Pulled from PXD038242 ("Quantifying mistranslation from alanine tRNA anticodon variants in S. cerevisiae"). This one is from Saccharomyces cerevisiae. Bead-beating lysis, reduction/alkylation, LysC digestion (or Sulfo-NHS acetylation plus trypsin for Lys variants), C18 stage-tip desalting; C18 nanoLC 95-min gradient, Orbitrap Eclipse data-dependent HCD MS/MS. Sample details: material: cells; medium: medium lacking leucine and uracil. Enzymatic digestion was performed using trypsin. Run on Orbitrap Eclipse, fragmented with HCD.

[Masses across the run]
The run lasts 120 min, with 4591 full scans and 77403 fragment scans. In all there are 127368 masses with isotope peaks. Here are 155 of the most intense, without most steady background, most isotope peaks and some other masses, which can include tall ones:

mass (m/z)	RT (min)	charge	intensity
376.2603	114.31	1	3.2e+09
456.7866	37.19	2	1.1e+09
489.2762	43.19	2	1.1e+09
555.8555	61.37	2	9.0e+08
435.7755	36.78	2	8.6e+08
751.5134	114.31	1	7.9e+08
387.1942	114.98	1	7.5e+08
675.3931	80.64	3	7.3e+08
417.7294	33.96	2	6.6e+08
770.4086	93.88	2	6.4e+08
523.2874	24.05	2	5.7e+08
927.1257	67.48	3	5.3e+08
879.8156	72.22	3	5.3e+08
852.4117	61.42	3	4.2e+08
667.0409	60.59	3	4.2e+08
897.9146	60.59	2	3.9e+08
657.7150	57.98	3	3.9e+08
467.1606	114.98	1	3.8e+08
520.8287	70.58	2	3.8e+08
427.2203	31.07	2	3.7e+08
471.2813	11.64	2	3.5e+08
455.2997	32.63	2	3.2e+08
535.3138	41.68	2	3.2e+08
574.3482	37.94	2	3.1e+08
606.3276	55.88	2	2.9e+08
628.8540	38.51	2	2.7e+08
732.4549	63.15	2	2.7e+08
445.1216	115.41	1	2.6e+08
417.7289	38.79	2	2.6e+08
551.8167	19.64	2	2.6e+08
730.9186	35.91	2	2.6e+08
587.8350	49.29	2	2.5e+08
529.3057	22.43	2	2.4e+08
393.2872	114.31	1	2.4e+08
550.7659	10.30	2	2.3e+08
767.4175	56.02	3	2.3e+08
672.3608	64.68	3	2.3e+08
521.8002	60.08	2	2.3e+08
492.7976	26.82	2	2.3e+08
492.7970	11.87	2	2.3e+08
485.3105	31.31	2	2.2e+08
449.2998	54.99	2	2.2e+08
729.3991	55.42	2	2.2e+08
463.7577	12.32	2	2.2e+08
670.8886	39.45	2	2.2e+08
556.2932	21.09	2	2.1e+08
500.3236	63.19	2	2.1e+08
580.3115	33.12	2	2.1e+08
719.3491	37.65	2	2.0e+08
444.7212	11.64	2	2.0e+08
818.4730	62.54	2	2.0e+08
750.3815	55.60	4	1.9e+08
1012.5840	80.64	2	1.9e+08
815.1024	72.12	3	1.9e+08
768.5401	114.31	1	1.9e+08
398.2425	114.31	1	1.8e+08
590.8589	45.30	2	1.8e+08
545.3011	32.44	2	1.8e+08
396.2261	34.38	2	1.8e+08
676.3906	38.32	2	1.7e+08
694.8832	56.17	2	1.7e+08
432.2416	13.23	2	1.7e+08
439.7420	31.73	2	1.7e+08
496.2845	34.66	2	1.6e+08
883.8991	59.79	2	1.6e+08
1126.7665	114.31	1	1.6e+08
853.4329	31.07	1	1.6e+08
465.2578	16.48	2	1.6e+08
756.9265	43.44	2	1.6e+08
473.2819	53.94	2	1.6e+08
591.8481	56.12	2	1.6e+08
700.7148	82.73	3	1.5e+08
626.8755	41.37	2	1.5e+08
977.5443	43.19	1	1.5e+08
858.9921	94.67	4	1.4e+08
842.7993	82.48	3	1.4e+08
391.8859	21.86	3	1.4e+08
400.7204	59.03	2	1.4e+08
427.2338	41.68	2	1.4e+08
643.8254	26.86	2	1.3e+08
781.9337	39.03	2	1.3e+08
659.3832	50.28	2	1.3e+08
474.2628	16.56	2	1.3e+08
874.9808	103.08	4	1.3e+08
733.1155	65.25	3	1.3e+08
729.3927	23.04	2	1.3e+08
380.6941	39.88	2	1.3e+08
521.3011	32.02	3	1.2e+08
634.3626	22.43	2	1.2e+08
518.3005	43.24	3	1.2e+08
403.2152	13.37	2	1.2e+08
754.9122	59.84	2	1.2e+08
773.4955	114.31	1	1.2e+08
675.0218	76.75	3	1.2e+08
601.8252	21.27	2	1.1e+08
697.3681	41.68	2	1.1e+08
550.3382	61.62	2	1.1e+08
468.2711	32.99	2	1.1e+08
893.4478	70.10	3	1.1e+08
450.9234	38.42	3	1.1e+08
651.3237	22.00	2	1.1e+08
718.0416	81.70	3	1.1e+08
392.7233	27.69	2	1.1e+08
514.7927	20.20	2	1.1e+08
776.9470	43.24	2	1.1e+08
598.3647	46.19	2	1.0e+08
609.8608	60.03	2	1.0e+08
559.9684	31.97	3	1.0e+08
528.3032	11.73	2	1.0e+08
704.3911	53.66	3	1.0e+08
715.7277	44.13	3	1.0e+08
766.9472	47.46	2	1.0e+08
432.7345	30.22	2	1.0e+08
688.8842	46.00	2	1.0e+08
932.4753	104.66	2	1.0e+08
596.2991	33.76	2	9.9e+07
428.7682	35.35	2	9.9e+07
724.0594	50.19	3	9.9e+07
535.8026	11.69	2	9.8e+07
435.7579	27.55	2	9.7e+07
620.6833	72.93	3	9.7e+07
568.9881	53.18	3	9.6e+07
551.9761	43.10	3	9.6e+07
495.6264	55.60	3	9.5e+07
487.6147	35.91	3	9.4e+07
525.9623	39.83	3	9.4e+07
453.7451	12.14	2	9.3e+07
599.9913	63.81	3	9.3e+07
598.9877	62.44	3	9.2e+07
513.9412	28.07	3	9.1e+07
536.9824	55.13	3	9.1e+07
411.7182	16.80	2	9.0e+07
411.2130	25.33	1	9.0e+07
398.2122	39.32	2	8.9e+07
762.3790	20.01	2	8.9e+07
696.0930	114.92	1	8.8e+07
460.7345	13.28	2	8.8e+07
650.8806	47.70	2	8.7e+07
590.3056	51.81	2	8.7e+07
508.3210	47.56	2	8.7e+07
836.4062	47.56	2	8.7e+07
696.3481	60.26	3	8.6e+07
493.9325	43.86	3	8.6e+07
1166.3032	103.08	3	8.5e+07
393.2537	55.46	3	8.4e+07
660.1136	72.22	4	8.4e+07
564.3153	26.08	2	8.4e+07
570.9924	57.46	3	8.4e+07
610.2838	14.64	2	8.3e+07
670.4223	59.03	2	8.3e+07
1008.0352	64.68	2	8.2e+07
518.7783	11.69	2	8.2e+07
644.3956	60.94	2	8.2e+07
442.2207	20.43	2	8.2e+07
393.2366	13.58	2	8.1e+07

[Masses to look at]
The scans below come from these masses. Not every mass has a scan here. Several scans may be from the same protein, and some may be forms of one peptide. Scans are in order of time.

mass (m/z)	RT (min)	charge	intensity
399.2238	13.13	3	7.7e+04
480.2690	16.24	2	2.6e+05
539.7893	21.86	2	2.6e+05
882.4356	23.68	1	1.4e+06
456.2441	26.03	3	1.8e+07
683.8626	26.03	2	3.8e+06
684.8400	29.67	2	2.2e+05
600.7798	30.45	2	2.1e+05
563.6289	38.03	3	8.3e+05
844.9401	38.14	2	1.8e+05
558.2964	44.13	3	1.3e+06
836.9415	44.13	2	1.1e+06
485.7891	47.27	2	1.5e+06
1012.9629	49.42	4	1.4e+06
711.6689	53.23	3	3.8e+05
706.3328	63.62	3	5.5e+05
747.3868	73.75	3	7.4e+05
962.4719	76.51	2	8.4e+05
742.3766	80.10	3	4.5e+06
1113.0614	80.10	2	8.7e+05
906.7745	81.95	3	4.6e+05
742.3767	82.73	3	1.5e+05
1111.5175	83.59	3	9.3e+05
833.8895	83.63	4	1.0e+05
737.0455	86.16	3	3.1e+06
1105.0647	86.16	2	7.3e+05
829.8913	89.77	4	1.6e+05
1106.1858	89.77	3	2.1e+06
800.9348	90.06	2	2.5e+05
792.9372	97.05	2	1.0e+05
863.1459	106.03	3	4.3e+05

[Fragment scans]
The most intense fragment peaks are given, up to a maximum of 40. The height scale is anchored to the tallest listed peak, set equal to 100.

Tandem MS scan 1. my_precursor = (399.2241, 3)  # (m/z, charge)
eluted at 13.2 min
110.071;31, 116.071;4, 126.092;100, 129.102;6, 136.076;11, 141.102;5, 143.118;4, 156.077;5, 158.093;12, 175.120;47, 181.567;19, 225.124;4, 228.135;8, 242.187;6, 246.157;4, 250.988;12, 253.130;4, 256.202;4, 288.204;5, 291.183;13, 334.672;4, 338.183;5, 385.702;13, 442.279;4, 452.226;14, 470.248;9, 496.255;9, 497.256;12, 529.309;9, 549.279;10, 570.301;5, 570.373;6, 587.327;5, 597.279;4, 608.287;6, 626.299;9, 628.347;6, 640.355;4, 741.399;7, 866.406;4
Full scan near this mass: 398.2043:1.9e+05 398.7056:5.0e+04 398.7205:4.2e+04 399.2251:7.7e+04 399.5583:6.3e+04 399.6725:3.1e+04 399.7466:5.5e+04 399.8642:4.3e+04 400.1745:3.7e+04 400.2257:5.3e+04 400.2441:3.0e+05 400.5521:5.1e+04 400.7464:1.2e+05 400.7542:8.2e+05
Best match: GK[Acetyl]LNTK[Acetyl]SHAR
Confidence: 85%
Also possible: other, 15%
From: Protein NIS1 (NIS1, P53939)
Fragment annotation: 110.071 imm. H; 126.092 imm. K(ac)-17; 143.118 imm. K(ac); 158.093 y1-17; 175.120 y1; 228.135 b2; 246.157 y2; 470.248 y4; 496.255 int(TK[Acetyl]SH); 640.355 y5; 741.399 y6

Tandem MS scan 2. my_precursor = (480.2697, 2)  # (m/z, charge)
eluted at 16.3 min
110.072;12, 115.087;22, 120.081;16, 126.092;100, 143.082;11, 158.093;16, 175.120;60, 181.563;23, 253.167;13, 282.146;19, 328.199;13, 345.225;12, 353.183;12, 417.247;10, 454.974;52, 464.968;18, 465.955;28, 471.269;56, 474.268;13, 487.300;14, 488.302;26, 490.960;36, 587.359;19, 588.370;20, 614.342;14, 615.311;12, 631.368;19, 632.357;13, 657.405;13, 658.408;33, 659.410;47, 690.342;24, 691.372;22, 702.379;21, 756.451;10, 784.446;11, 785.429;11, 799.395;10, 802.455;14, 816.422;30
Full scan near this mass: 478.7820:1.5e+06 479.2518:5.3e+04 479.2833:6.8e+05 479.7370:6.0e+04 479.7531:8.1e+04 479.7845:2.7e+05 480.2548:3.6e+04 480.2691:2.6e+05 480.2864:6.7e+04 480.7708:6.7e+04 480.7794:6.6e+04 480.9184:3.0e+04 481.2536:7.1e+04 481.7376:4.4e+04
Best match: LRTDELGR
Confidence: 98%
From: Lanosterol synthase ERG7 (ERG7, P38604)
Fragment annotation: 158.093 y1-17; 175.120 y1; 253.167 b2-17; 328.199 y3-17; 345.225 y3; 474.268 y4; 615.311 b5; 690.342 y6

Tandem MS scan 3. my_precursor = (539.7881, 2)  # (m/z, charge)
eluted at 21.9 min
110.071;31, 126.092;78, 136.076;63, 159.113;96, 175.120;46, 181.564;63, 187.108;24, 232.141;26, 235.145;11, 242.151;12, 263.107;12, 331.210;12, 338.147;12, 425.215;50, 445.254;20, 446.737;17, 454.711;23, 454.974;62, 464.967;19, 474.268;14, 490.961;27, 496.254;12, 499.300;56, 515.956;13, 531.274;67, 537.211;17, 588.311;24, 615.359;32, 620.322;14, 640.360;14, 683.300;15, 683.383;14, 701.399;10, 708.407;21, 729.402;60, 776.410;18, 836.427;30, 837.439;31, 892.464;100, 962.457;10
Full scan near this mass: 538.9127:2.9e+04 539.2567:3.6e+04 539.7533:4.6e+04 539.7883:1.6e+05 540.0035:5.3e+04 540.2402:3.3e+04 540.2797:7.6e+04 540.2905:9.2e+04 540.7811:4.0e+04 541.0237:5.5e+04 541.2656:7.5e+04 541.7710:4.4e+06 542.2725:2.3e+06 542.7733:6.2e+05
Best match: SVYNK[Acetyl]NVGR
Confidence: 99%
From: Protein NIS1 (NIS1, P53939)
Fragment annotation: 126.092 imm. K(ac)-17; 136.076 imm. Y; 159.113 a2; 175.120 y1; 187.108 b2; 232.141 y2; 331.210 y3; 445.254 y4; 446.737 y7(2+); 531.274 prec-17(2+); 615.359 y5; 729.402 y6; 892.464 y7

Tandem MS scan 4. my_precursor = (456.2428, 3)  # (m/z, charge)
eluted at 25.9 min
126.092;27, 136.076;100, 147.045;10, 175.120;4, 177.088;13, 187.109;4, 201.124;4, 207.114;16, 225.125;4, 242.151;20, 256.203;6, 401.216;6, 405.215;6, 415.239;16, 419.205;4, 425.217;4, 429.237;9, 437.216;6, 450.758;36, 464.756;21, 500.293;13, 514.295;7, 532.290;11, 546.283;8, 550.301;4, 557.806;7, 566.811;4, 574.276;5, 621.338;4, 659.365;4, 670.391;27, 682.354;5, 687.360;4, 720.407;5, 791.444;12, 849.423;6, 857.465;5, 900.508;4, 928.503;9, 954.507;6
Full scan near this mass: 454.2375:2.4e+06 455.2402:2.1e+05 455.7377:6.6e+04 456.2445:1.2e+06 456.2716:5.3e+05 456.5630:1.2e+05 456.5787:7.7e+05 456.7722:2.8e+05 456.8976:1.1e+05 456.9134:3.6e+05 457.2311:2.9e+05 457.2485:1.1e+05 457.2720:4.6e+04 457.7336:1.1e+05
Best match: YAK[Acetyl]IHEK[Acetyl]HVSA
Confidence: 90%
From: Asparagine synthetase [glutamine-hydrolyzing] 2 (ASN2, P49090)
Fragment annotation: 126.092 imm. K(ac)-17; 136.076 imm. Y; 177.088 y2; 207.114 y4(2+); 405.215 b3; 419.205 int(HEK[Acetyl]-18); 425.217 y7(2+); 437.216 int(HEK[Acetyl]); 500.293 b4-18; 546.283 b8(2+); 550.301 int(K[Acetyl]IHE); 557.806 y9-18(2+); 566.811 y9(2+); 574.276 int(HEK[Acetyl]H); 849.423 y7; 954.507 b7

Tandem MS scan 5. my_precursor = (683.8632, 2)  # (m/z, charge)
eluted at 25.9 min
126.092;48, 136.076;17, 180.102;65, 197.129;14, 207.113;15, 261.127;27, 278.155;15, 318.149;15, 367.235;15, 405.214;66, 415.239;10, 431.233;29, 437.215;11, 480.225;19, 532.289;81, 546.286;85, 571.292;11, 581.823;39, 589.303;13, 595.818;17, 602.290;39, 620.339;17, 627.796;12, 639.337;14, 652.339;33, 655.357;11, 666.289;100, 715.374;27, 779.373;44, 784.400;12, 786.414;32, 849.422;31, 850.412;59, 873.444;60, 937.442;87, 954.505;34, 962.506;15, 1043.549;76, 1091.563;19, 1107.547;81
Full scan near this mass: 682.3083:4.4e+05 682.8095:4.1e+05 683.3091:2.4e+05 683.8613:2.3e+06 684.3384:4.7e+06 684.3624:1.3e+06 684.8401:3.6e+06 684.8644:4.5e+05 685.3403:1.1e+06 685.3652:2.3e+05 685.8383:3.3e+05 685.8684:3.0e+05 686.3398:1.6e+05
Same neutral mass as scan 4, in a different charge state and at about the same time. Shared peaks include that scan's b3, b7, b8(2+) and y7.
Best match: YAK[Acetyl]IHEK[Acetyl]HVSA
Confidence: 85%
Also possible: other, 15%
From: Asparagine synthetase [glutamine-hydrolyzing] 2 (ASN2, P49090)
Fragment annotation: 126.092 imm. K(ac)-17; 136.076 imm. Y; 207.113 a2; 405.214 b3; 437.215 int(HEK[Acetyl]); 546.286 b8(2+); 595.818 b9(2+); 639.337 b10(2+); 655.357 b5; 784.400 b6; 849.422 y7; 954.505 b7; 962.506 y8; 1091.563 b8

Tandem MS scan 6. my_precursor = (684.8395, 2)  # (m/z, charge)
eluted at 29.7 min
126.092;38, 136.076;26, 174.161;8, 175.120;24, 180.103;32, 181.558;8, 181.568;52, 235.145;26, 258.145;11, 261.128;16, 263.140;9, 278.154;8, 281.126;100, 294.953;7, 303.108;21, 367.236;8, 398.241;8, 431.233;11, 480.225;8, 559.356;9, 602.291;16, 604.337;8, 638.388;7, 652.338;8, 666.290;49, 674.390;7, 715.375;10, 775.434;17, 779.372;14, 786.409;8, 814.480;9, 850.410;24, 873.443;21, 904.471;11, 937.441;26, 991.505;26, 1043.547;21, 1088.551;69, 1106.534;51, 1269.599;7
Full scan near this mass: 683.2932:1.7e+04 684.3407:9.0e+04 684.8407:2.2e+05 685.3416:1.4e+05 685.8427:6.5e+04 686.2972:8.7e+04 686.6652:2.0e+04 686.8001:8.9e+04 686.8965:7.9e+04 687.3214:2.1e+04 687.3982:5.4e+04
Best match: VYDSETDK[Acetyl]ITR
Confidence: 99%
From: Asparagine synthetase [glutamine-hydrolyzing] 2 (ASN2, P49090)
Fragment annotation: 126.092 imm. K(ac)-17; 136.076 imm. Y; 175.120 y1; 235.145 a2; 263.140 b2; 559.356 y4; 674.390 y5; 775.434 y6; 904.471 y7; 991.505 y8; 1106.534 y9; 1269.599 y10

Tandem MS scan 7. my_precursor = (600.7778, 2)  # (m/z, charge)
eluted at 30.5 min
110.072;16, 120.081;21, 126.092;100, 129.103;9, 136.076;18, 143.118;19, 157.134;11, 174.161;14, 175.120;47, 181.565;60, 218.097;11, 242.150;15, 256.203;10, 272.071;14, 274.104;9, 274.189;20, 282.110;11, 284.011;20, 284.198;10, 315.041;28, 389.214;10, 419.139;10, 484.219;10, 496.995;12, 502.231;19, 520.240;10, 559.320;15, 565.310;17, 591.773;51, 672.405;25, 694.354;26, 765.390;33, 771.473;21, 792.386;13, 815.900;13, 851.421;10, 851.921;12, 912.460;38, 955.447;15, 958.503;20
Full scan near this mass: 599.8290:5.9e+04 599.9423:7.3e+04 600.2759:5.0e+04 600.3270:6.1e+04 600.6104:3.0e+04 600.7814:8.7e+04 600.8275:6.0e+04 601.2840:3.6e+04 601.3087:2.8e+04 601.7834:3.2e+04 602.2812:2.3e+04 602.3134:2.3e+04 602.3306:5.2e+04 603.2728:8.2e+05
Best match: QC[Carbamidomethyl]FAEK[Acetyl]YGR
Confidence: 99%
From: Serine/threonine-protein kinase HAL4/SAT4 (SAT4, P25333)
Fragment annotation: 120.081 imm. F; 126.092 imm. K(ac)-17; 136.076 imm. Y; 143.118 imm. K(ac); 175.120 y1; 272.071 b2-17; 419.139 b3-17; 520.240 int(EK[Acetyl]YG); 565.310 y4; 591.773 prec-18(2+); 694.354 y5; 765.390 y6; 912.460 y7

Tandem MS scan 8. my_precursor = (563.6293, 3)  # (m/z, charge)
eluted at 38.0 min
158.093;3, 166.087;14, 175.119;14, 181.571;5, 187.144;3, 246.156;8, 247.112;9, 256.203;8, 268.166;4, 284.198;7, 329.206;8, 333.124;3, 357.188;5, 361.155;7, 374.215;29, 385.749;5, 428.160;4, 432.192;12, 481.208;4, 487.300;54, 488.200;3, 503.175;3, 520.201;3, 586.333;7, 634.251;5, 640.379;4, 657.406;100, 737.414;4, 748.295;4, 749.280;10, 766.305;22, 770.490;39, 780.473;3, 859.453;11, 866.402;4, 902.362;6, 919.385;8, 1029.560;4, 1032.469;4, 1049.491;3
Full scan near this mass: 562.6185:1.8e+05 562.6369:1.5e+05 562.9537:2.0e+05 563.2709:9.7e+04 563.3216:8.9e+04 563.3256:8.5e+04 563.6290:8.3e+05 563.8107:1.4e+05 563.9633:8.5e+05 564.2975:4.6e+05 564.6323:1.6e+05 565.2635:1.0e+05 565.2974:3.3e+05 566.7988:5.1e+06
Best match: VM[Oxidation]NASDDK[Acetyl]IK[Acetyl]IQAR
Confidence: 90%
From: Mannose-6-phosphate isomerase (PMI40, P29952)
Fragment annotation: 158.093 y1-17; 175.119 y1; 246.156 y2; 247.112 b2; 256.203 int(K[Acetyl]I-28); 284.198 int(K[Acetyl]I); 329.206 y5(2+); 333.124 int(M[Oxidation]NA); 357.188 y3-17; 361.155 b3; 374.215 y3; 385.749 y6(2+); 432.192 b4; 487.300 y4; 488.200 int(SDDK[Acetyl]); 634.251 b6; 640.379 y5-17; 657.406 y5; 749.280 b7; 770.490 y6; 902.362 b8-17; 919.385 b8; 1032.469 b9

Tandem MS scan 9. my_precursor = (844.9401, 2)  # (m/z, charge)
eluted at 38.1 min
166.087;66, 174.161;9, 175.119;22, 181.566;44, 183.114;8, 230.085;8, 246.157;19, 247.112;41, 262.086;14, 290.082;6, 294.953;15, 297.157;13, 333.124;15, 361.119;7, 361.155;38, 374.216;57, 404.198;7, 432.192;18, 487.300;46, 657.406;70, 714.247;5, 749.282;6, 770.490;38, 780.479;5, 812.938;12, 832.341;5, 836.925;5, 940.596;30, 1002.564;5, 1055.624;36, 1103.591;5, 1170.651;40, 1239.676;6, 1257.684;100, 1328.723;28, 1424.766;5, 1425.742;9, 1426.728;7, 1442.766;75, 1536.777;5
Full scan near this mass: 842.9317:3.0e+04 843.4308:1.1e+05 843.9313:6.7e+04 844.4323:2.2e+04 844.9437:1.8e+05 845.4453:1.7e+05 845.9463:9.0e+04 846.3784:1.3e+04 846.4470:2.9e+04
Same neutral mass as scan 8, in a different charge state and at about the same time. Shared peaks include scan 8's b4, b7, y1, y2, y3, y4, y5 and y6.
Best match: VM[Oxidation]NASDDK[Acetyl]IK[Acetyl]IQAR
Confidence: 90%
From: Mannose-6-phosphate isomerase (PMI40, P29952)
Fragment annotation: 175.119 y1; 183.114 b2-64; 246.157 y2; 247.112 b2; 262.086 int(M[Oxidation]N); 297.157 b3-64; 333.124 int(M[Oxidation]NA); 361.155 b3; 374.216 y3; 404.198 a4; 432.192 b4; 487.300 y4; 657.406 y5; 749.282 b7; 770.490 y6; 812.938 prec-64(2+); 940.596 y7; 1055.624 y8; 1170.651 y9; 1239.676 y10-18; 1257.684 y10; 1328.723 y11; 1424.766 y12-18; 1425.742 y12-17; 1442.766 y12

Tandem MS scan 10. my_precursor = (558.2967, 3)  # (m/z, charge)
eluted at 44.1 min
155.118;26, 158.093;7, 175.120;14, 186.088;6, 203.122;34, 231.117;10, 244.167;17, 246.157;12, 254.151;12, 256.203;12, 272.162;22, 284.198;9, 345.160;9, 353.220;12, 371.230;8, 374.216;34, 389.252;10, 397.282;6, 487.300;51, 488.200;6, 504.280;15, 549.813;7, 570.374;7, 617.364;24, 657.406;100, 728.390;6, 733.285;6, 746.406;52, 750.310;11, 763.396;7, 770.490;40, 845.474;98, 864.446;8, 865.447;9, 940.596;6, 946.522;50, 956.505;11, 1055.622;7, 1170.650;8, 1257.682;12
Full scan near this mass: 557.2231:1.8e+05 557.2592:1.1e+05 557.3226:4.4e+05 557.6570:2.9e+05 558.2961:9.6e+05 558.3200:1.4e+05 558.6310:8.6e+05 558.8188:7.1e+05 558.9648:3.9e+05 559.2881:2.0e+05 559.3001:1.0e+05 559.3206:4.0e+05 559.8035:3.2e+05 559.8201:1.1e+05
Compared with scan 9, the neutral mass is about 16.00 Da lighter. Recurring here: scan 9's y3, y4, y5, y6, y7, y8, y9 and y10. Moved by the same mass: that scan's b2 to 231.117, b3 to 345.160, b7 to 733.285.
Best match: VMNASDDK[Acetyl]IK[Acetyl]IQAR
Confidence: 90%
From: Mannose-6-phosphate isomerase (PMI40, P29952)
Fragment annotation: 158.093 y1-17; 175.120 y1; 186.088 int(NA); 203.122 a2; 231.117 b2; 246.157 y2; 256.203 int(K[Acetyl]I-28); 284.198 int(K[Acetyl]I); 345.160 b3; 374.216 y3; 397.282 int(IK[Acetyl]I); 487.300 y4; 488.200 int(SDDK[Acetyl]); 657.406 y5; 733.285 b7; 770.490 y6; 940.596 y7; 1055.622 y8; 1170.650 y9; 1257.682 y10

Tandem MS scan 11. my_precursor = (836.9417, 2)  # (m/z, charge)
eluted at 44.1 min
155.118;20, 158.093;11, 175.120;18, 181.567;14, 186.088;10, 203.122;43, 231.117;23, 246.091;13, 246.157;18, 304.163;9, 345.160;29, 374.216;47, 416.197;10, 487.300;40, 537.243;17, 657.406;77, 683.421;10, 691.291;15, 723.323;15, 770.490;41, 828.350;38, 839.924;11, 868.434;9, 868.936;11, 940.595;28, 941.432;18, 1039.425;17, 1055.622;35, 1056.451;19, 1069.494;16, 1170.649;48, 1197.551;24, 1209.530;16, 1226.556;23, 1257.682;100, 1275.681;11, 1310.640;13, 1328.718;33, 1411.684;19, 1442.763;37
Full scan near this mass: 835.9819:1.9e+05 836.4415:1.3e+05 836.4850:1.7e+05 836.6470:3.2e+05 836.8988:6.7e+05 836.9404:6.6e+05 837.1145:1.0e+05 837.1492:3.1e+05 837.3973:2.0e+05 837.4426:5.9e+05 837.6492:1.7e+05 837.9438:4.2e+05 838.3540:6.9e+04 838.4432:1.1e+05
The same neutral mass as scan 10, in a different charge state and at about the same time. Shared peaks include scan 10's y3, y4, y5, y6, y7, y8, y9 and y10.
Best match: VMNASDDK[Acetyl]IK[Acetyl]IQAR
Confidence: 90%
From: Mannose-6-phosphate isomerase (PMI40, P29952)
Fragment annotation: 158.093 y1-17; 175.120 y1; 186.088 int(NA); 203.122 a2; 231.117 b2; 246.091 int(MN); 246.157 y2; 345.160 b3; 374.216 y3; 416.197 b4; 487.300 y4; 657.406 y5; 770.490 y6; 940.595 y7; 1055.622 y8; 1170.649 y9; 1257.682 y10; 1328.718 y11; 1442.763 y12

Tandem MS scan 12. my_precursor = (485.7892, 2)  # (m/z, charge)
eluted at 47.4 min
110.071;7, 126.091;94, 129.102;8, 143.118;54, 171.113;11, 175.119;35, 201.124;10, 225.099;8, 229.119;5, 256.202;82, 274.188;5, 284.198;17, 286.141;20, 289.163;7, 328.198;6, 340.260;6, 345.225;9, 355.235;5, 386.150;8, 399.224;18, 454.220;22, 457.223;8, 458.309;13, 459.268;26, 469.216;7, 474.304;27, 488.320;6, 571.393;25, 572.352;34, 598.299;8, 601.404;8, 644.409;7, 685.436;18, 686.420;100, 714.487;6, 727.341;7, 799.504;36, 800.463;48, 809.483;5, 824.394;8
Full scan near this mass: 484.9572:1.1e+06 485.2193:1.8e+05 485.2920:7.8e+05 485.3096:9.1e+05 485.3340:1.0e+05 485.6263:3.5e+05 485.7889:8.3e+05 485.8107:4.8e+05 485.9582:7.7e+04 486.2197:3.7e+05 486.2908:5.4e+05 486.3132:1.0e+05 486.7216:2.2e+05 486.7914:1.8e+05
Best match: GIDLLK[Acetyl]NR
Confidence: 99%
From: Lanosterol synthase ERG7 (ERG7, P38604)
Fragment annotation: 126.091 imm. K(ac)-17; 143.118 a2; 171.113 b2; 175.119 y1; 286.141 b3; 289.163 y2; 399.224 b4; 459.268 y3; 572.352 y4; 685.436 y5; 800.463 y6

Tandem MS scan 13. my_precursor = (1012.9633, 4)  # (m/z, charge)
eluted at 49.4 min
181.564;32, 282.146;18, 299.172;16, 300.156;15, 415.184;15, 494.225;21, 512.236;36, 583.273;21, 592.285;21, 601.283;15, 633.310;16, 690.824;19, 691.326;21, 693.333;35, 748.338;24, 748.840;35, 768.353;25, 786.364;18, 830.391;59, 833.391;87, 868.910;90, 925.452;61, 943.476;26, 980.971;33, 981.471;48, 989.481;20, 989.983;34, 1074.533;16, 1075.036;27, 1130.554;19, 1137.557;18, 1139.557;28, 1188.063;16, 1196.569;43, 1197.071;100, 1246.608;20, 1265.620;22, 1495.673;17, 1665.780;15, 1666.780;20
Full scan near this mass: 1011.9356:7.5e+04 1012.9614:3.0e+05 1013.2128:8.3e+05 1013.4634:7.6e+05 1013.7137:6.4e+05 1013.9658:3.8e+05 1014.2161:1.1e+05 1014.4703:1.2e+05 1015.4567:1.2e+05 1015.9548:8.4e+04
Best match: ETEK[Acetyl]ANADANEDNNVDEK[Acetyl]QLAGIDDQGHLHTSGWSR
Confidence: 35%
Also possible: other, 65%
From: Asparagine synthetase [glutamine-hydrolyzing] 2 (ASN2, P49090), if the peptide is right
Fragment annotation: 282.146 int(EK[Acetyl]-18); 299.172 int(K[Acetyl]Q); 300.156 int(EK[Acetyl]); 415.184 int(DEK[Acetyl]); 512.236 b4-18; 583.273 b5-18; 592.285 y5; 601.283 b5; 633.310 y11(2+); 690.824 y12(2+); 691.326 y12(2+) isotope; 693.333 y6; 748.338 y13(2+); 748.840 y13(2+) isotope; 768.353 b7-18; 786.364 b7; 830.391 y7; 833.391 y15(2+); 868.910 y16(2+); 925.452 y17(2+); 943.476 y8; 980.971 y18-17(2+); 981.471 y18-17(2+) isotope; 989.481 y18(2+); 989.983 y18(2+) isotope; 1074.533 y19(2+); 1075.036 y19(2+) isotope; 1137.557 y10; 1188.063 y21-17(2+); 1196.569 y21(2+); 1197.071 y21(2+) isotope; 1265.620 y11; 1495.673 y13; 1665.780 y15; 1666.780 y15 isotope

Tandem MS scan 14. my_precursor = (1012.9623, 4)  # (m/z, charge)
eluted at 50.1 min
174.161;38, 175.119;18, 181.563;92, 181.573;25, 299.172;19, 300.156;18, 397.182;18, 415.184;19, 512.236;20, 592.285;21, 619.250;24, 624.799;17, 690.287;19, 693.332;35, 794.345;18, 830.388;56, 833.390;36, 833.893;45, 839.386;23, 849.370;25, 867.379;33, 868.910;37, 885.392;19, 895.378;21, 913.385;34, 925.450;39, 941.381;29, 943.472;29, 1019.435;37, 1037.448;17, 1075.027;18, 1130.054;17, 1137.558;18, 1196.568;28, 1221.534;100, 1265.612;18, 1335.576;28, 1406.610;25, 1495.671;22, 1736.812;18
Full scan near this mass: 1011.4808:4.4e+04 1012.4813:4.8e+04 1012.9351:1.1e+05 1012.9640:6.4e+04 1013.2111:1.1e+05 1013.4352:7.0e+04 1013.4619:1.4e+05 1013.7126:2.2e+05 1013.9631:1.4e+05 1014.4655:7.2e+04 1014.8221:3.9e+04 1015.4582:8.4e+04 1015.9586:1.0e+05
Best match: ETEK[Acetyl]ANADANEDNNVDEK[Acetyl]QLAGIDDQGHLHTSGWSR
Confidence: 40%
Also possible: other, 60%
From: Asparagine synthetase [glutamine-hydrolyzing] 2 (ASN2, P49090), if the peptide is right
Fragment annotation: 175.119 y1; 415.184 int(DEK[Acetyl]); 512.236 b4-18; 592.285 y5; 624.799 y11-17(2+); 693.332 y6; 830.388 y7; 833.390 y15(2+); 833.893 y15(2+) isotope; 868.910 y16(2+); 925.450 y17(2+); 943.472 y8; 1130.054 y20-18(2+); 1137.558 y10; 1196.568 y21(2+); 1265.612 y11; 1495.671 y13; 1736.812 y16

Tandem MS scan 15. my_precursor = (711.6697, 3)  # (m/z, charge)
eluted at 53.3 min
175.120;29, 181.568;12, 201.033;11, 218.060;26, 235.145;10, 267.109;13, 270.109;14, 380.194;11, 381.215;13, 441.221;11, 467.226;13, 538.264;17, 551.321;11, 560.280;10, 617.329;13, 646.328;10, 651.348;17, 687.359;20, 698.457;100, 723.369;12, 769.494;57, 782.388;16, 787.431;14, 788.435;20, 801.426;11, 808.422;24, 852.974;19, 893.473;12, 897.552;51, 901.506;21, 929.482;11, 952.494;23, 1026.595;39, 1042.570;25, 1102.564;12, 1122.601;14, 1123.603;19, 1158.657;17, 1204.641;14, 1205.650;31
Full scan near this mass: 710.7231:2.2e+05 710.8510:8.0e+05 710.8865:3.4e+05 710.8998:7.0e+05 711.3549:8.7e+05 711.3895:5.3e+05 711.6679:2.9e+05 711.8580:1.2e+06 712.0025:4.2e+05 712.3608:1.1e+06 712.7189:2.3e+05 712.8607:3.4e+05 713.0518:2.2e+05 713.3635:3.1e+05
Best match: GPDWSGNAVM[Oxidation]NSTIFVHER
Confidence: 90%
From: Asparagine synthetase [glutamine-hydrolyzing] 2 (ASN2, P49090)
Fragment annotation: 175.120 y1; 270.109 b3; 441.221 y3; 687.359 y5; 1102.564 y9

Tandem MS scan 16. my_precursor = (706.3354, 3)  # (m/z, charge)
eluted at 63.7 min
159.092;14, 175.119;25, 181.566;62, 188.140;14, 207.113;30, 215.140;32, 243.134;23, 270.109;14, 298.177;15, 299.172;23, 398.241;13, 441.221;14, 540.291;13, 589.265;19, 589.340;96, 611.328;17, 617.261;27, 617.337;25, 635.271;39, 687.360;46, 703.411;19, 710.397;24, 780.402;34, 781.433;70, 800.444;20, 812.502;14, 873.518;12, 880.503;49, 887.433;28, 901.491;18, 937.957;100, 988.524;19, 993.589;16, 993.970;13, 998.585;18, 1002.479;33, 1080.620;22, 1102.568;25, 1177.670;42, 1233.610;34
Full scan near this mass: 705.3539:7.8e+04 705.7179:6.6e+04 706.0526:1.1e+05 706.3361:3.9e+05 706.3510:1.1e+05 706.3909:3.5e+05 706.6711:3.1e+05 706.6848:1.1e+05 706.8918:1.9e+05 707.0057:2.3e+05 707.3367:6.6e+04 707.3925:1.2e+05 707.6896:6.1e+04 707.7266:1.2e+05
Against scan 15, this peptide measures about 16.00 Da lighter. Recurring here: that scan's b3, y1, y3, y5 and y9.
Best match: GPDWSGNAVMNSTIFVHER
Confidence: 99%
From: Asparagine synthetase [glutamine-hydrolyzing] 2 (ASN2, P49090)
Fragment annotation: 159.092 imm. W; 175.119 y1; 270.109 b3; 441.221 y3; 540.291 y4; 687.360 y5; 800.444 y6; 901.491 y7; 988.524 y8; 1102.568 y9; 1233.610 y10

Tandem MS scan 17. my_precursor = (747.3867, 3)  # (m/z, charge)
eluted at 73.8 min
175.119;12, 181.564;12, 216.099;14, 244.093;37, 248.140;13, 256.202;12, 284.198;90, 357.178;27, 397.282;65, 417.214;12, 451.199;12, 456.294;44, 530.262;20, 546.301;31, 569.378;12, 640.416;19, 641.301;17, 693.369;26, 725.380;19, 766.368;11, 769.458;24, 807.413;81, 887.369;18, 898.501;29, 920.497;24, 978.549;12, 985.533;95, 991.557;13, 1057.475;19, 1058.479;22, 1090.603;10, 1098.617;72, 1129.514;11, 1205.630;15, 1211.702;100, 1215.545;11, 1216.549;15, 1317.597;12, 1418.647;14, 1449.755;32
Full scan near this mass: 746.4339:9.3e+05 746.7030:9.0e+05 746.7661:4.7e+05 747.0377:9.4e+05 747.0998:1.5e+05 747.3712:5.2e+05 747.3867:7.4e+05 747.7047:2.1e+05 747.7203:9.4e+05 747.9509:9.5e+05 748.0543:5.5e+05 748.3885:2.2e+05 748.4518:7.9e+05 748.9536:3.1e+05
Best match: NEIYTK[Acetyl]PFDK[Acetyl]INFSK[Acetyl]NR
Confidence: 90%
From: Lanosterol synthase ERG7 (ERG7, P38604)
Fragment annotation: 175.119 y1; 216.099 a2; 244.093 b2; 357.178 b3; 530.262 int(K[Acetyl]PFD); 546.301 y4; 693.369 y5; 725.380 y11(2+); 807.413 y6; 920.497 y7; 1090.603 y8; 1205.630 y9; 1449.755 y11

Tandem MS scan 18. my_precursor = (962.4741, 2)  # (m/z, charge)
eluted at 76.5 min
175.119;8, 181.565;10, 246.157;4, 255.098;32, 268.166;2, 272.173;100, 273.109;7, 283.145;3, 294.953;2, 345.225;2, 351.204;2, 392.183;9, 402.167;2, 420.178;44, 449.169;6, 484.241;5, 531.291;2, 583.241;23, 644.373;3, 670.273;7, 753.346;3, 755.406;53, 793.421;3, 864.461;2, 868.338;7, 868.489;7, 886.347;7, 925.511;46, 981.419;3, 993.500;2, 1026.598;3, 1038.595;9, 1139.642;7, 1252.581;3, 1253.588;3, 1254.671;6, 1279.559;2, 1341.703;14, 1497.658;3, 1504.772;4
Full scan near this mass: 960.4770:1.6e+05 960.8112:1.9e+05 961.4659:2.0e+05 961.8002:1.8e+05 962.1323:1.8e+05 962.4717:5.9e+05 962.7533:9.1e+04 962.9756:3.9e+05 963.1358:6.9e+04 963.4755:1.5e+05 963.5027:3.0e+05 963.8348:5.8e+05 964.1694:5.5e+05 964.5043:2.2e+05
Best match: [Acetyl]-TEFYSDTIGLPK[Acetyl]TDPR
Confidence: 99%
From: Lanosterol synthase ERG7 (ERG7, P38604)
Fragment annotation: 175.119 y1; 255.098 b2-18; 268.166 int(PK[Acetyl]); 272.173 y2; 273.109 b2; 392.183 a3; 402.167 b3-18; 420.178 b3; 484.241 int(PK[Acetyl]TD); 583.241 b4; 670.273 b5; 755.406 y6; 868.338 b7-18; 868.489 y7; 886.347 b7; 925.511 y8; 981.419 b8-18; 1038.595 y9; 1139.642 y10; 1254.671 y11; 1341.703 y12; 1504.772 y13

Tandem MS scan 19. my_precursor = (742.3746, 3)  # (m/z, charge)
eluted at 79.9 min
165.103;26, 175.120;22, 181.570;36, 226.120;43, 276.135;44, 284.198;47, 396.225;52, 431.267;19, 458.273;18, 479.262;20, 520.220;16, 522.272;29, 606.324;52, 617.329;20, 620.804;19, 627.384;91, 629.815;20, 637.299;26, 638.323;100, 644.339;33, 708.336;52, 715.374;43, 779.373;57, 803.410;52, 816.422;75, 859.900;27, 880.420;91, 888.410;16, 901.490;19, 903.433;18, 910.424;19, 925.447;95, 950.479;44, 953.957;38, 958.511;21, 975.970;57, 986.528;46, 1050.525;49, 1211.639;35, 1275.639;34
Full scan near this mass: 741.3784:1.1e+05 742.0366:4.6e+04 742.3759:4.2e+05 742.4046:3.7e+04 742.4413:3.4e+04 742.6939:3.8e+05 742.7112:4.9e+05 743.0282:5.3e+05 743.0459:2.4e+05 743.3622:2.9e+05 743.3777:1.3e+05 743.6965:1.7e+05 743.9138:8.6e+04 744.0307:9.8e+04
Best match: LK[Acetyl]FDAWFPQK[Acetyl]TAADTVM[Oxidation]R
Confidence: 85%
Also possible: other, 15%
From: Asparagine synthetase [glutamine-hydrolyzing] 2 (ASN2, P49090)
Fragment annotation: 175.120 y1; 226.120 int(PQ); 284.198 b2; 396.225 int(PQK[Acetyl]); 431.267 b3; 458.273 y4-64; 520.220 int(FDAW); 522.272 y4; 606.324 y11-64(2+); 617.329 b5; 629.815 y11-17(2+); 637.299 y5; 638.323 y11(2+); 644.339 y6-64; 708.336 y6; 715.374 y7-64; 779.373 y7; 803.410 b6; 816.422 y8-64; 880.420 y8; 950.479 b7; 986.528 y9-64; 1050.525 y9; 1211.639 y11-64; 1275.639 y11

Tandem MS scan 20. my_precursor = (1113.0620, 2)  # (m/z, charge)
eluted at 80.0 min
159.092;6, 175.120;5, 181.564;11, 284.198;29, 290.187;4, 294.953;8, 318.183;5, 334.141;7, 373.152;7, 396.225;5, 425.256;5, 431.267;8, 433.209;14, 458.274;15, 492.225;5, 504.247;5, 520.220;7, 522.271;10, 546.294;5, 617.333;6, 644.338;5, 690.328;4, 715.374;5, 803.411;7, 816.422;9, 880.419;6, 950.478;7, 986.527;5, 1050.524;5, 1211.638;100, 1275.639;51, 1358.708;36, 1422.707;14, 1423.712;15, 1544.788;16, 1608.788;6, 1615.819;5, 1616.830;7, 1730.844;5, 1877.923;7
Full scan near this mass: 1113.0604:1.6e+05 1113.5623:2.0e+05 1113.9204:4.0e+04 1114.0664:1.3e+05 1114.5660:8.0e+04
Same neutral mass as scan 19, at another charge and at about the same time. The peaks in common include that scan's b5, b6, b7, y1, y4, y8, y9 and y11.
Best match: LK[Acetyl]FDAWFPQK[Acetyl]TAADTVM[Oxidation]R
Confidence: 90%
From: Asparagine synthetase [glutamine-hydrolyzing] 2 (ASN2, P49090)
Fragment annotation: 159.092 imm. W; 175.120 y1; 284.198 b2; 334.141 int(FDA); 373.152 int(DAW); 396.225 int(PQK[Acetyl]); 431.267 b3; 433.209 int(K[Acetyl]FD); 458.274 y4-64; 504.247 int(K[Acetyl]FDA); 520.220 int(FDAW); 522.271 y4; 546.294 b4; 617.333 b5; 644.338 y6-64; 690.328 y6-18; 715.374 y7-64; 803.411 b6; 816.422 y8-64; 880.419 y8; 950.478 b7; 986.527 y9-64; 1050.524 y9; 1211.638 y11-64; 1275.639 y11; 1358.708 y12-64; 1422.707 y12; 1423.712 y12 isotope; 1544.788 y13-64; 1608.788 y13; 1615.819 y14-64; 1616.830 y14-64 isotope; 1730.844 y15-64; 1877.923 y16-64

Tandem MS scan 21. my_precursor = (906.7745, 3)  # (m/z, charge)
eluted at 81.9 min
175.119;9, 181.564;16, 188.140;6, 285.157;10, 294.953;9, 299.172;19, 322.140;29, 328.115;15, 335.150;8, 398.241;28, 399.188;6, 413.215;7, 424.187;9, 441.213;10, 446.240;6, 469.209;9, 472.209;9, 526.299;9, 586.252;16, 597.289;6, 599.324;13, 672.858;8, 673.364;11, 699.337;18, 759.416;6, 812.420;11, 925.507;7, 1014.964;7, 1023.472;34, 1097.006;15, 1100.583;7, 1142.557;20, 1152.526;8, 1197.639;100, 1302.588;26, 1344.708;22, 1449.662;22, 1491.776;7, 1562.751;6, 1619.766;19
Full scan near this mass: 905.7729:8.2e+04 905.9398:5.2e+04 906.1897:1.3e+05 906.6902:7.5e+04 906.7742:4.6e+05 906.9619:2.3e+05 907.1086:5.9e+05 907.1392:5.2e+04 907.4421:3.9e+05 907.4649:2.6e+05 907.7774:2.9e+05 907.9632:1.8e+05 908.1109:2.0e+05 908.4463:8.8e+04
Best match: LNK[Acetyl]QFPDDVGLFC[Carbamidomethyl]GC[Carbamidomethyl]LLLNHC[Carbamidomethyl]R
Confidence: 98%
From: Mannose-6-phosphate isomerase (PMI40, P29952)
Fragment annotation: 175.119 y1; 285.157 int(NK[Acetyl]); 299.172 int(K[Acetyl]Q); 328.115 int(PDD); 335.150 y2; 398.241 b3; 413.215 int(NK[Acetyl]Q); 446.240 int(K[Acetyl]QF); 472.209 y3; 526.299 b4; 586.252 y4; 597.289 int(PDDVGL); 673.364 b5; 699.337 y5; 812.420 y6; 925.507 y7; 1014.964 y17-17(2+); 1023.472 y17(2+); 1097.006 y18(2+); 1142.557 y9; 1152.526 y19-17(2+); 1302.588 y10; 1449.662 y11; 1562.751 y12; 1619.766 y13

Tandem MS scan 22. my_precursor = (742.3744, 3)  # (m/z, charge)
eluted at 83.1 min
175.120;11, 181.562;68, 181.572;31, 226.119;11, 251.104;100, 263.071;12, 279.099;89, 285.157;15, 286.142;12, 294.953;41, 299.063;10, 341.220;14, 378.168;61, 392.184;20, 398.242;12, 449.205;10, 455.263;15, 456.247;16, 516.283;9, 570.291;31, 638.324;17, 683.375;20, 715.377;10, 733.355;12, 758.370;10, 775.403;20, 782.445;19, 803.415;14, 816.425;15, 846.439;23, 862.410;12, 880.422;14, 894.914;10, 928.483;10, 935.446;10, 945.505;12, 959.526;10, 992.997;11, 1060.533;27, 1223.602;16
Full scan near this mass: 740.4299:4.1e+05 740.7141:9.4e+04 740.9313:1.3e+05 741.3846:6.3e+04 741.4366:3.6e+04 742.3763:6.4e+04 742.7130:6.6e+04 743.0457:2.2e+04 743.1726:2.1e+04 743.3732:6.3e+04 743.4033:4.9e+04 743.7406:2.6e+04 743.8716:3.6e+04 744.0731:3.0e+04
Best match: no reliable match

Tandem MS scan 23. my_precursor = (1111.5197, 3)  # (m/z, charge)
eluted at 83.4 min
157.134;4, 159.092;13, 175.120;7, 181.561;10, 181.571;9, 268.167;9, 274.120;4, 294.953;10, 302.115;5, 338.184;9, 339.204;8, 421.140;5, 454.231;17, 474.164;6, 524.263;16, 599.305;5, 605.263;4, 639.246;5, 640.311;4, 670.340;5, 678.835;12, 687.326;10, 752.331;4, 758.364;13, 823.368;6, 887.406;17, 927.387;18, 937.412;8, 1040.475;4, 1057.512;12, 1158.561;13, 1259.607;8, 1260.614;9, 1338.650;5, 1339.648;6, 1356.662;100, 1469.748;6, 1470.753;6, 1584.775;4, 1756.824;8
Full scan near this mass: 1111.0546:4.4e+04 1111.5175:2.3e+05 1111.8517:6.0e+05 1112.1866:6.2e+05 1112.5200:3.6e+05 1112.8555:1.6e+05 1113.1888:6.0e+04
Best match: AISDAM[Oxidation]FANPK[Acetyl]ADWGDDIPTTK[Acetyl]EAYWYR
Confidence: 90%
From: Asparagine synthetase [glutamine-hydrolyzing] 2 (ASN2, P49090)
Fragment annotation: 157.134 a2; 159.092 imm. W; 175.120 y1; 268.167 int(PK[Acetyl]); 274.120 int(DW-28); 302.115 int(DW); 338.184 y2; 339.204 int(PK[Acetyl]A); 421.140 int(SDAM[Oxidation]); 454.231 int(PK[Acetyl]AD); 474.164 int(DWGD); 524.263 y3; 599.305 int(PTTK[Acetyl]E); 605.263 b6; 640.311 int(PK[Acetyl]ADW); 670.340 int(PTTK[Acetyl]EA); 678.835 y10(2+); 687.326 y4; 752.331 b7; 758.364 y5; 823.368 b8; 887.406 y6; 937.412 b9; 1057.512 y7; 1158.561 y8; 1259.607 y9; 1260.614 y9 isotope; 1338.650 y10-18; 1339.648 y10-18 isotope; 1356.662 y10; 1469.748 y11; 1470.753 y11 isotope; 1584.775 y12; 1756.824 y14

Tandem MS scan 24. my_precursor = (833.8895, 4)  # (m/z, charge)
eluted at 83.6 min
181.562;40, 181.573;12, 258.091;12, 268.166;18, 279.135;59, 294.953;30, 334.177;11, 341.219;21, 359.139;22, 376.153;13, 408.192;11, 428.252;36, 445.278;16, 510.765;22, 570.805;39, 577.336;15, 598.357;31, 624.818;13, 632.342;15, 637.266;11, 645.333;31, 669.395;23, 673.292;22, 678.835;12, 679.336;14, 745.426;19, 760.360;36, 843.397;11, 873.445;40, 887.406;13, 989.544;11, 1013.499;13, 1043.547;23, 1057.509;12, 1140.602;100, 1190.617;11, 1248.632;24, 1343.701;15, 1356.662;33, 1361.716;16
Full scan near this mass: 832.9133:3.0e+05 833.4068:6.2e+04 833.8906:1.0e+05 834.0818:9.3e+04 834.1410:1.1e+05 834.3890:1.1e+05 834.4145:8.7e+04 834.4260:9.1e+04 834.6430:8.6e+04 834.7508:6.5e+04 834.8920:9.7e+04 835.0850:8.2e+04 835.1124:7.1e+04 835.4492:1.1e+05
The same neutral mass and time as scan 23, whose y6, y7, y10 and y10(2+) recur. So it is probably the same peptide, though this scan can't settle it alone.
Best match: not identified

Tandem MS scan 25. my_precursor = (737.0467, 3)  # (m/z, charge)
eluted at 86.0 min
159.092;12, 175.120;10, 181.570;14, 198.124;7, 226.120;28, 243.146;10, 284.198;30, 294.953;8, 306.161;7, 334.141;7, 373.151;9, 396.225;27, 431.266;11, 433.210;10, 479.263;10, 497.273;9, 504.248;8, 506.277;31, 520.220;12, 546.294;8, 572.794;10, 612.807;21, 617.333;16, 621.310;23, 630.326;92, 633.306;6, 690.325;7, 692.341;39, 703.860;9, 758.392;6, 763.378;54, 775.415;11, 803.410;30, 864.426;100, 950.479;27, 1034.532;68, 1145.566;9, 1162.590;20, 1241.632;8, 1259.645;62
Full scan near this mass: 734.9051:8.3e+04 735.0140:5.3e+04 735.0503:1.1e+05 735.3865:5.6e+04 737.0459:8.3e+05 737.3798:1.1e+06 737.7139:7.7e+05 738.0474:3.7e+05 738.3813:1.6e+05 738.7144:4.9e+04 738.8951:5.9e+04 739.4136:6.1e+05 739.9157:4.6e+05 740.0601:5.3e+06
Against scan 19, this peptide measures about 15.98 Da lighter. Shared peaks include that scan's b2, b3, b5, b6, b7 and y1. Moved by the same mass: scan 19's y4 to 506.277, y5 to 621.310, y6 to 692.341, y7 to 763.378, y8 to 864.426.
Best match: LK[Acetyl]FDAWFPQK[Acetyl]TAADTVMR
Confidence: 90%
From: Asparagine synthetase [glutamine-hydrolyzing] 2 (ASN2, P49090)
Fragment annotation: 159.092 imm. W; 175.120 y1; 198.124 int(PQ-28); 226.120 int(PQ); 284.198 b2; 306.161 y2; 334.141 int(FDA); 373.151 int(DAW); 396.225 int(PQK[Acetyl]); 431.266 b3; 433.210 int(K[Acetyl]FD); 497.273 int(PQK[Acetyl]T); 504.248 int(K[Acetyl]FDA); 506.277 y4; 520.220 int(FDAW); 546.294 b4; 572.794 y10-18(2+); 617.333 b5; 621.310 y5; 630.326 y11(2+); 692.341 y6; 703.860 y12(2+); 763.378 y7; 775.415 a6; 803.410 b6; 864.426 y8; 950.479 b7; 1034.532 y9; 1145.566 y10-17; 1162.590 y10; 1241.632 y11-18; 1259.645 y11

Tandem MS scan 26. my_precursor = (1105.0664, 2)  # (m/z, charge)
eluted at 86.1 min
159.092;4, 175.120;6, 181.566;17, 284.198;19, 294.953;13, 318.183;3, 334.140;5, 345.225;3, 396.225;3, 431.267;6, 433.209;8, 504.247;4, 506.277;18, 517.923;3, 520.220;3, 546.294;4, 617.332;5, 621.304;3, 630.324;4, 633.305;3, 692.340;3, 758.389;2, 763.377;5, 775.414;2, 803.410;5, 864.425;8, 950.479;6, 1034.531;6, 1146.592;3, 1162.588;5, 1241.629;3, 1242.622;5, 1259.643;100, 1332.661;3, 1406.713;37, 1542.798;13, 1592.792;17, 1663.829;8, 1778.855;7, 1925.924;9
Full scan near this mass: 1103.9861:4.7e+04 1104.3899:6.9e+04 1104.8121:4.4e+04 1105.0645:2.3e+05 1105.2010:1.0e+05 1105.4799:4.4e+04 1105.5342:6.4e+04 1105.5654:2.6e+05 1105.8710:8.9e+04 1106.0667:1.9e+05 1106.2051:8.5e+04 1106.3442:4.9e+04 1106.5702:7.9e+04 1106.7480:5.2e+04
Same neutral mass as scan 25, at another charge and at about the same time. The peaks in common include that scan's y5, y6, y7, y8, y9, y10, y11 and y11(2+).
Best match: LK[Acetyl]FDAWFPQK[Acetyl]TAADTVMR
Confidence: 90%
From: Asparagine synthetase [glutamine-hydrolyzing] 2 (ASN2, P49090)
Fragment annotation: 159.092 imm. W; 175.120 y1; 284.198 b2; 318.183 int(K[Acetyl]F); 334.140 int(FDA); 396.225 int(PQK[Acetyl]); 431.267 b3; 433.209 int(K[Acetyl]FD); 504.247 int(K[Acetyl]FDA); 506.277 y4; 520.220 int(FDAW); 546.294 b4; 617.332 b5; 621.304 y5; 630.324 y11(2+); 692.340 y6; 763.377 y7; 775.414 a6; 803.410 b6; 864.425 y8; 950.479 b7; 1034.531 y9; 1162.588 y10; 1241.629 y11-18; 1242.622 y11-17; 1259.643 y11; 1406.713 y12; 1592.792 y13; 1663.829 y14; 1778.855 y15; 1925.924 y16

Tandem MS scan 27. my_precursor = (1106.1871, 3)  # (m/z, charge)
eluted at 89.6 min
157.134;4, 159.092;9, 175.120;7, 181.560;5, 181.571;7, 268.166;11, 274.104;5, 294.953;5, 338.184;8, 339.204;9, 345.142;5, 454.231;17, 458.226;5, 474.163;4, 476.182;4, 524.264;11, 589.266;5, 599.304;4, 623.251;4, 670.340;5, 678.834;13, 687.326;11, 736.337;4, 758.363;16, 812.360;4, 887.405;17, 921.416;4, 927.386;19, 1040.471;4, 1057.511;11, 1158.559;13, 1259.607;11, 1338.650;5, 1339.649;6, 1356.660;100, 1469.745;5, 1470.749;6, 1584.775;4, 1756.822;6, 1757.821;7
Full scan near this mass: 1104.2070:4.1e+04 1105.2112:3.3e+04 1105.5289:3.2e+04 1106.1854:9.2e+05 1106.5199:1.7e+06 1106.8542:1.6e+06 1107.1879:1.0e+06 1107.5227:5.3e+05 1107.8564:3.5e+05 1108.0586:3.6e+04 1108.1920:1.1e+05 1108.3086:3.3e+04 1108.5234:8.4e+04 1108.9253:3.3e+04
Relative to scan 23, the neutral mass is about 16.00 Da lighter. The peaks in common include that scan's y6, y7, y8, y10, y10(2+), y11, y12 and y14. Shifted by that mass: scan 23's b6 to 589.266, b7 to 736.337, b9 to 921.416.
Best match: AISDAMFANPK[Acetyl]ADWGDDIPTTK[Acetyl]EAYWYR
Confidence: 90%
From: Asparagine synthetase [glutamine-hydrolyzing] 2 (ASN2, P49090)
Fragment annotation: 157.134 a2; 159.092 imm. W; 175.120 y1; 268.166 int(PK[Acetyl]); 274.104 int(SDA); 338.184 y2; 339.204 int(PK[Acetyl]A); 454.231 int(PK[Acetyl]AD); 458.226 b5; 474.163 int(DWGD); 524.264 y3; 589.266 b6; 599.304 int(PTTK[Acetyl]E); 670.340 int(PTTK[Acetyl]EA); 678.834 y10(2+); 687.326 y4; 736.337 b7; 758.363 y5; 887.405 y6; 921.416 b9; 1057.511 y7; 1158.559 y8; 1259.607 b12; 1338.650 y10-18; 1339.649 y10-18 isotope; 1356.660 y10; 1469.745 y11; 1470.749 y11 isotope; 1584.775 y12; 1756.822 y14; 1757.821 y14 isotope

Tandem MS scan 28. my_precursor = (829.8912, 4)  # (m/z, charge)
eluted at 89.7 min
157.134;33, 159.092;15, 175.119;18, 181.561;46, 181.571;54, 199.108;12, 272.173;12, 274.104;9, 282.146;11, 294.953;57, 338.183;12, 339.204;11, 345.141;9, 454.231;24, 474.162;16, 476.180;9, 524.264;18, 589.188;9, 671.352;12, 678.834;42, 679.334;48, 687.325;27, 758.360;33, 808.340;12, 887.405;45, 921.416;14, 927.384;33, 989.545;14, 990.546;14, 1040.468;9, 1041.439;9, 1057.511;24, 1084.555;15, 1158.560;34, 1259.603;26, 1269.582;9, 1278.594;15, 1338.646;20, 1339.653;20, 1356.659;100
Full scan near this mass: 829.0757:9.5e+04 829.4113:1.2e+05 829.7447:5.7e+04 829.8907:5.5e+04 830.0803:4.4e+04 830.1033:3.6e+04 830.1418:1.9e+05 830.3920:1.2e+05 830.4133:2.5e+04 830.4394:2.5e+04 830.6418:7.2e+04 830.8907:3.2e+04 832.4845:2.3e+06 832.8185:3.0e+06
Best match: AISDAMFANPK[Acetyl]ADWGDDIPTTK[Acetyl]EAYWYR
Confidence: 40%
Also possible: other, 60%
From: Asparagine synthetase [glutamine-hydrolyzing] 2 (ASN2, P49090), if the peptide is right
Fragment annotation: 157.134 a2; 159.092 imm. W; 175.119 y1; 199.108 int(PT); 274.104 int(SDA); 338.183 y2; 339.204 int(PK[Acetyl]A); 454.231 int(PK[Acetyl]AD); 474.162 int(DWGD); 524.264 y3; 678.834 y10(2+); 679.334 y10(2+) isotope; 687.325 y4; 758.360 y5; 887.405 y6; 921.416 b9; 1057.511 y7; 1158.560 y8; 1259.603 b12; 1338.646 y10-18; 1339.653 y10-18 isotope; 1356.659 y10

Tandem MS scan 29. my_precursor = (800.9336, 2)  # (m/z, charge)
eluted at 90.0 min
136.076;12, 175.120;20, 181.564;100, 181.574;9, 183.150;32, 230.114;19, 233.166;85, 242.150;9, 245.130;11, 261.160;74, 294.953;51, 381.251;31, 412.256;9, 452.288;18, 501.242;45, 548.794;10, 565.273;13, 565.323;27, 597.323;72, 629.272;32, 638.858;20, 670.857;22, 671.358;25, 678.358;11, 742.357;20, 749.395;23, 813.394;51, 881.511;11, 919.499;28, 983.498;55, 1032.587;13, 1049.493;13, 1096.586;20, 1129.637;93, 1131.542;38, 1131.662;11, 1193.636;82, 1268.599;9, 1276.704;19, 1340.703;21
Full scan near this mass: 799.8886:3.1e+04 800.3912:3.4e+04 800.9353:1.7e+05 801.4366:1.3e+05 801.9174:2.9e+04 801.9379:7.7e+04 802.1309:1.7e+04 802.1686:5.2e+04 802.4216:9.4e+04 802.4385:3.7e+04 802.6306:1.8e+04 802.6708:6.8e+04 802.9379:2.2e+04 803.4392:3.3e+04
Best match: FLFPIK[Acetyl]ALGM[Oxidation]YSR
Confidence: 99%
From: Lanosterol synthase ERG7 (ERG7, P38604)
Fragment annotation: 136.076 imm. Y; 175.120 y1; 233.166 a2; 242.150 int(K[Acetyl]A); 245.130 int(FP); 261.160 b2; 381.251 int(PIK[Acetyl]); 412.256 int(K[Acetyl]ALG); 452.288 int(PIK[Acetyl]A); 548.794 y9(2+); 565.273 y5-64; 565.323 y10-64(2+); 597.323 y10(2+); 629.272 y5; 638.858 y11-64(2+); 670.857 y11(2+); 671.358 y11(2+) isotope; 678.358 y6-64; 742.357 y6; 749.395 y7-64; 813.394 y7; 919.499 y8-64; 983.498 y8; 1032.587 y9-64; 1096.586 y9; 1129.637 y10-64; 1193.636 y10; 1276.704 y11-64; 1340.703 y11

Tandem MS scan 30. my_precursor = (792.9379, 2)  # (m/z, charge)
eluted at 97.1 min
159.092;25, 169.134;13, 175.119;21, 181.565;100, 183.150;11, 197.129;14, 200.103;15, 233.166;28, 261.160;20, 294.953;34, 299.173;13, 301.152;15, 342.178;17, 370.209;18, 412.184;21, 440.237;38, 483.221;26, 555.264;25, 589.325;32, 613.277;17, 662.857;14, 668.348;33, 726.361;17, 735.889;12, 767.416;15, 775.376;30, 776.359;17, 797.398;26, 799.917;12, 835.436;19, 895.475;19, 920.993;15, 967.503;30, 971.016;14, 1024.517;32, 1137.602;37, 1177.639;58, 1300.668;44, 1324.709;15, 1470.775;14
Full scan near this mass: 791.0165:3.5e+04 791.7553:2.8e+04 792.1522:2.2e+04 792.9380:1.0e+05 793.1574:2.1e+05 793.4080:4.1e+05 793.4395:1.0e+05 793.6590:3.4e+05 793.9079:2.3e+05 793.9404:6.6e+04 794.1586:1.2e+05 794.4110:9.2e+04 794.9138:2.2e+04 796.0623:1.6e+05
Relative to scan 29, the neutral mass is about 15.99 Da lighter. The peaks in common include scan 29's b2 and y1. Moved by the same mass: that scan's y5 to 613.277, y6 to 726.361, y7 to 797.398, y8 to 967.503, y10 to 1177.639.
Best match: FLFPIK[Acetyl]ALGMYSR
Confidence: 99%
From: Lanosterol synthase ERG7 (ERG7, P38604)
Fragment annotation: 175.119 y1; 233.166 a2; 261.160 b2; 589.325 y10(2+); 613.277 y5; 662.857 y11(2+); 726.361 y6; 797.398 y7; 967.503 y8; 1177.639 y10; 1324.709 y11

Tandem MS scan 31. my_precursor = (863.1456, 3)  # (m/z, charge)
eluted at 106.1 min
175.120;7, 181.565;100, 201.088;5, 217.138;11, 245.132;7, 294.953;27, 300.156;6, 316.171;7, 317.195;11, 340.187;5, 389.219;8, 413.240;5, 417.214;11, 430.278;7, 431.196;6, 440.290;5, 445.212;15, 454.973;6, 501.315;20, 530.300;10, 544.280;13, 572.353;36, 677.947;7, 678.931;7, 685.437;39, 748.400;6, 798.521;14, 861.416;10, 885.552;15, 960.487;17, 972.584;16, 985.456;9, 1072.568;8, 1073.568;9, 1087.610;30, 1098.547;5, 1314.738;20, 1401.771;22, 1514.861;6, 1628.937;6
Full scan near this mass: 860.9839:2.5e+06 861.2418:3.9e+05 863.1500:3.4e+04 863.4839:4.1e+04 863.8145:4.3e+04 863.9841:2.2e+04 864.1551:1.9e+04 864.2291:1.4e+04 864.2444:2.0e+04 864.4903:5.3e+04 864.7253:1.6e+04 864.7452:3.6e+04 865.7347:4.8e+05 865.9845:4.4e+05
Best match: LMAEVPYGVLLSGGLDSSLIAAIAAR
Confidence: 99%
From: Asparagine synthetase [glutamine-hydrolyzing] 2 (ASN2, P49090)
Fragment annotation: 175.120 y1; 201.088 int(AE); 217.138 a2; 245.132 b2; 300.156 int(AEV); 316.171 b3; 317.195 y3; 417.214 a4; 430.278 y4; 431.196 int(MAEV); 445.212 b4; 501.315 y5; 530.300 int(PYGVL); 544.280 b5; 572.353 y6; 685.437 y7; 798.521 y8; 861.416 b8; 885.552 y9; 960.487 b9; 972.584 y10; 1073.568 b10; 1087.610 y11; 1314.738 y14; 1401.771 y15; 1514.861 y16

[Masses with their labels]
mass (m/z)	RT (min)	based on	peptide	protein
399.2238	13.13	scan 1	GK[Acetyl]LNTK[Acetyl]SHAR	NIS1
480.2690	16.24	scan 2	LRTDELGR	ERG7
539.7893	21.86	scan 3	SVYNK[Acetyl]NVGR	NIS1
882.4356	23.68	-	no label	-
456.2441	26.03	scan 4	YAK[Acetyl]IHEK[Acetyl]HVSA	ASN2
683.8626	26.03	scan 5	YAK[Acetyl]IHEK[Acetyl]HVSA	ASN2
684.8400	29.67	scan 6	VYDSETDK[Acetyl]ITR	ASN2
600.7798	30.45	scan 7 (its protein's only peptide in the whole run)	QC[Carbamidomethyl]FAEK[Acetyl]YGR	SAT4 (rests on one peptide)
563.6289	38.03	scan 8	VM[Oxidation]NASDDK[Acetyl]IK[Acetyl]IQAR	PMI40
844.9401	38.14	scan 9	VM[Oxidation]NASDDK[Acetyl]IK[Acetyl]IQAR	PMI40
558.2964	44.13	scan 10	VMNASDDK[Acetyl]IK[Acetyl]IQAR	PMI40
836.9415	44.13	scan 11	VMNASDDK[Acetyl]IK[Acetyl]IQAR	PMI40
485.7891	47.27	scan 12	GIDLLK[Acetyl]NR	ERG7
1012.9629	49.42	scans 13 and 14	ETEK[Acetyl]ANADANEDNNVDEK[Acetyl]QLAGIDDQGHLHTSGWSR (only a guess)	ASN2, if the peptide is right
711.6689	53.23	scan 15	GPDWSGNAVM[Oxidation]NSTIFVHER	ASN2
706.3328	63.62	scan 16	GPDWSGNAVMNSTIFVHER	ASN2
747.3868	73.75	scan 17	NEIYTK[Acetyl]PFDK[Acetyl]INFSK[Acetyl]NR	ERG7
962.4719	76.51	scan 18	[Acetyl]-TEFYSDTIGLPK[Acetyl]TDPR	ERG7
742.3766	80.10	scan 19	LK[Acetyl]FDAWFPQK[Acetyl]TAADTVM[Oxidation]R	ASN2
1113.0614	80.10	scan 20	LK[Acetyl]FDAWFPQK[Acetyl]TAADTVM[Oxidation]R	ASN2
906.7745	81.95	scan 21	LNK[Acetyl]QFPDDVGLFC[Carbamidomethyl]GC[Carbamidomethyl]LLLNHC[Carbamidomethyl]R	PMI40
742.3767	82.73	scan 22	no label	-
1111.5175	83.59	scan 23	AISDAM[Oxidation]FANPK[Acetyl]ADWGDDIPTTK[Acetyl]EAYWYR	ASN2
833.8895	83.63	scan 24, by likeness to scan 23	AISDAM[Oxidation]FANPK[Acetyl]ADWGDDIPTTK[Acetyl]EAYWYR	ASN2
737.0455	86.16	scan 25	LK[Acetyl]FDAWFPQK[Acetyl]TAADTVMR	ASN2
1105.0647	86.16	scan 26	LK[Acetyl]FDAWFPQK[Acetyl]TAADTVMR	ASN2
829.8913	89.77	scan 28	AISDAMFANPK[Acetyl]ADWGDDIPTTK[Acetyl]EAYWYR (only a guess)	ASN2, if the peptide is right
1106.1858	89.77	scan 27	AISDAMFANPK[Acetyl]ADWGDDIPTTK[Acetyl]EAYWYR	ASN2
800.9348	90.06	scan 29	FLFPIK[Acetyl]ALGM[Oxidation]YSR	ERG7
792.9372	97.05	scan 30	FLFPIK[Acetyl]ALGMYSR	ERG7
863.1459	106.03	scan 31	LMAEVPYGVLLSGGLDSSLIAAIAAR	ASN2

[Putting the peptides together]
- Scans 1 and 3: 2 peptides of Protein NIS1 (NIS1, P53939). These scans cover residues 288-296 and 311-320 of its 407 residues.
- Scans 2, 12, 17, 18, 29 and 30: 5 peptides of Lanosterol synthase ERG7 (ERG7, P38604). These scans cover residues 2-17, 21-28, 263-279, 676-683 and 712-724 of its 731 residues.
- Scans 4, 5, 6, 15, 16, 19, 20, 23, 25, 26, 27 and 31: 6 peptides of Asparagine synthetase [glutamine-hydrolyzing] 2 (ASN2, P49090). These scans cover residues 31-49, 180-190, 224-249, 500-545 and 562-572 of its 572 residues. Scans 13, 14 and 28 may belong here too.
- Scans 8, 9, 10, 11 and 21: 2 peptides of Mannose-6-phosphate isomerase (PMI40, P29952). These scans cover residues 207-220 and 245-266 of its 429 residues.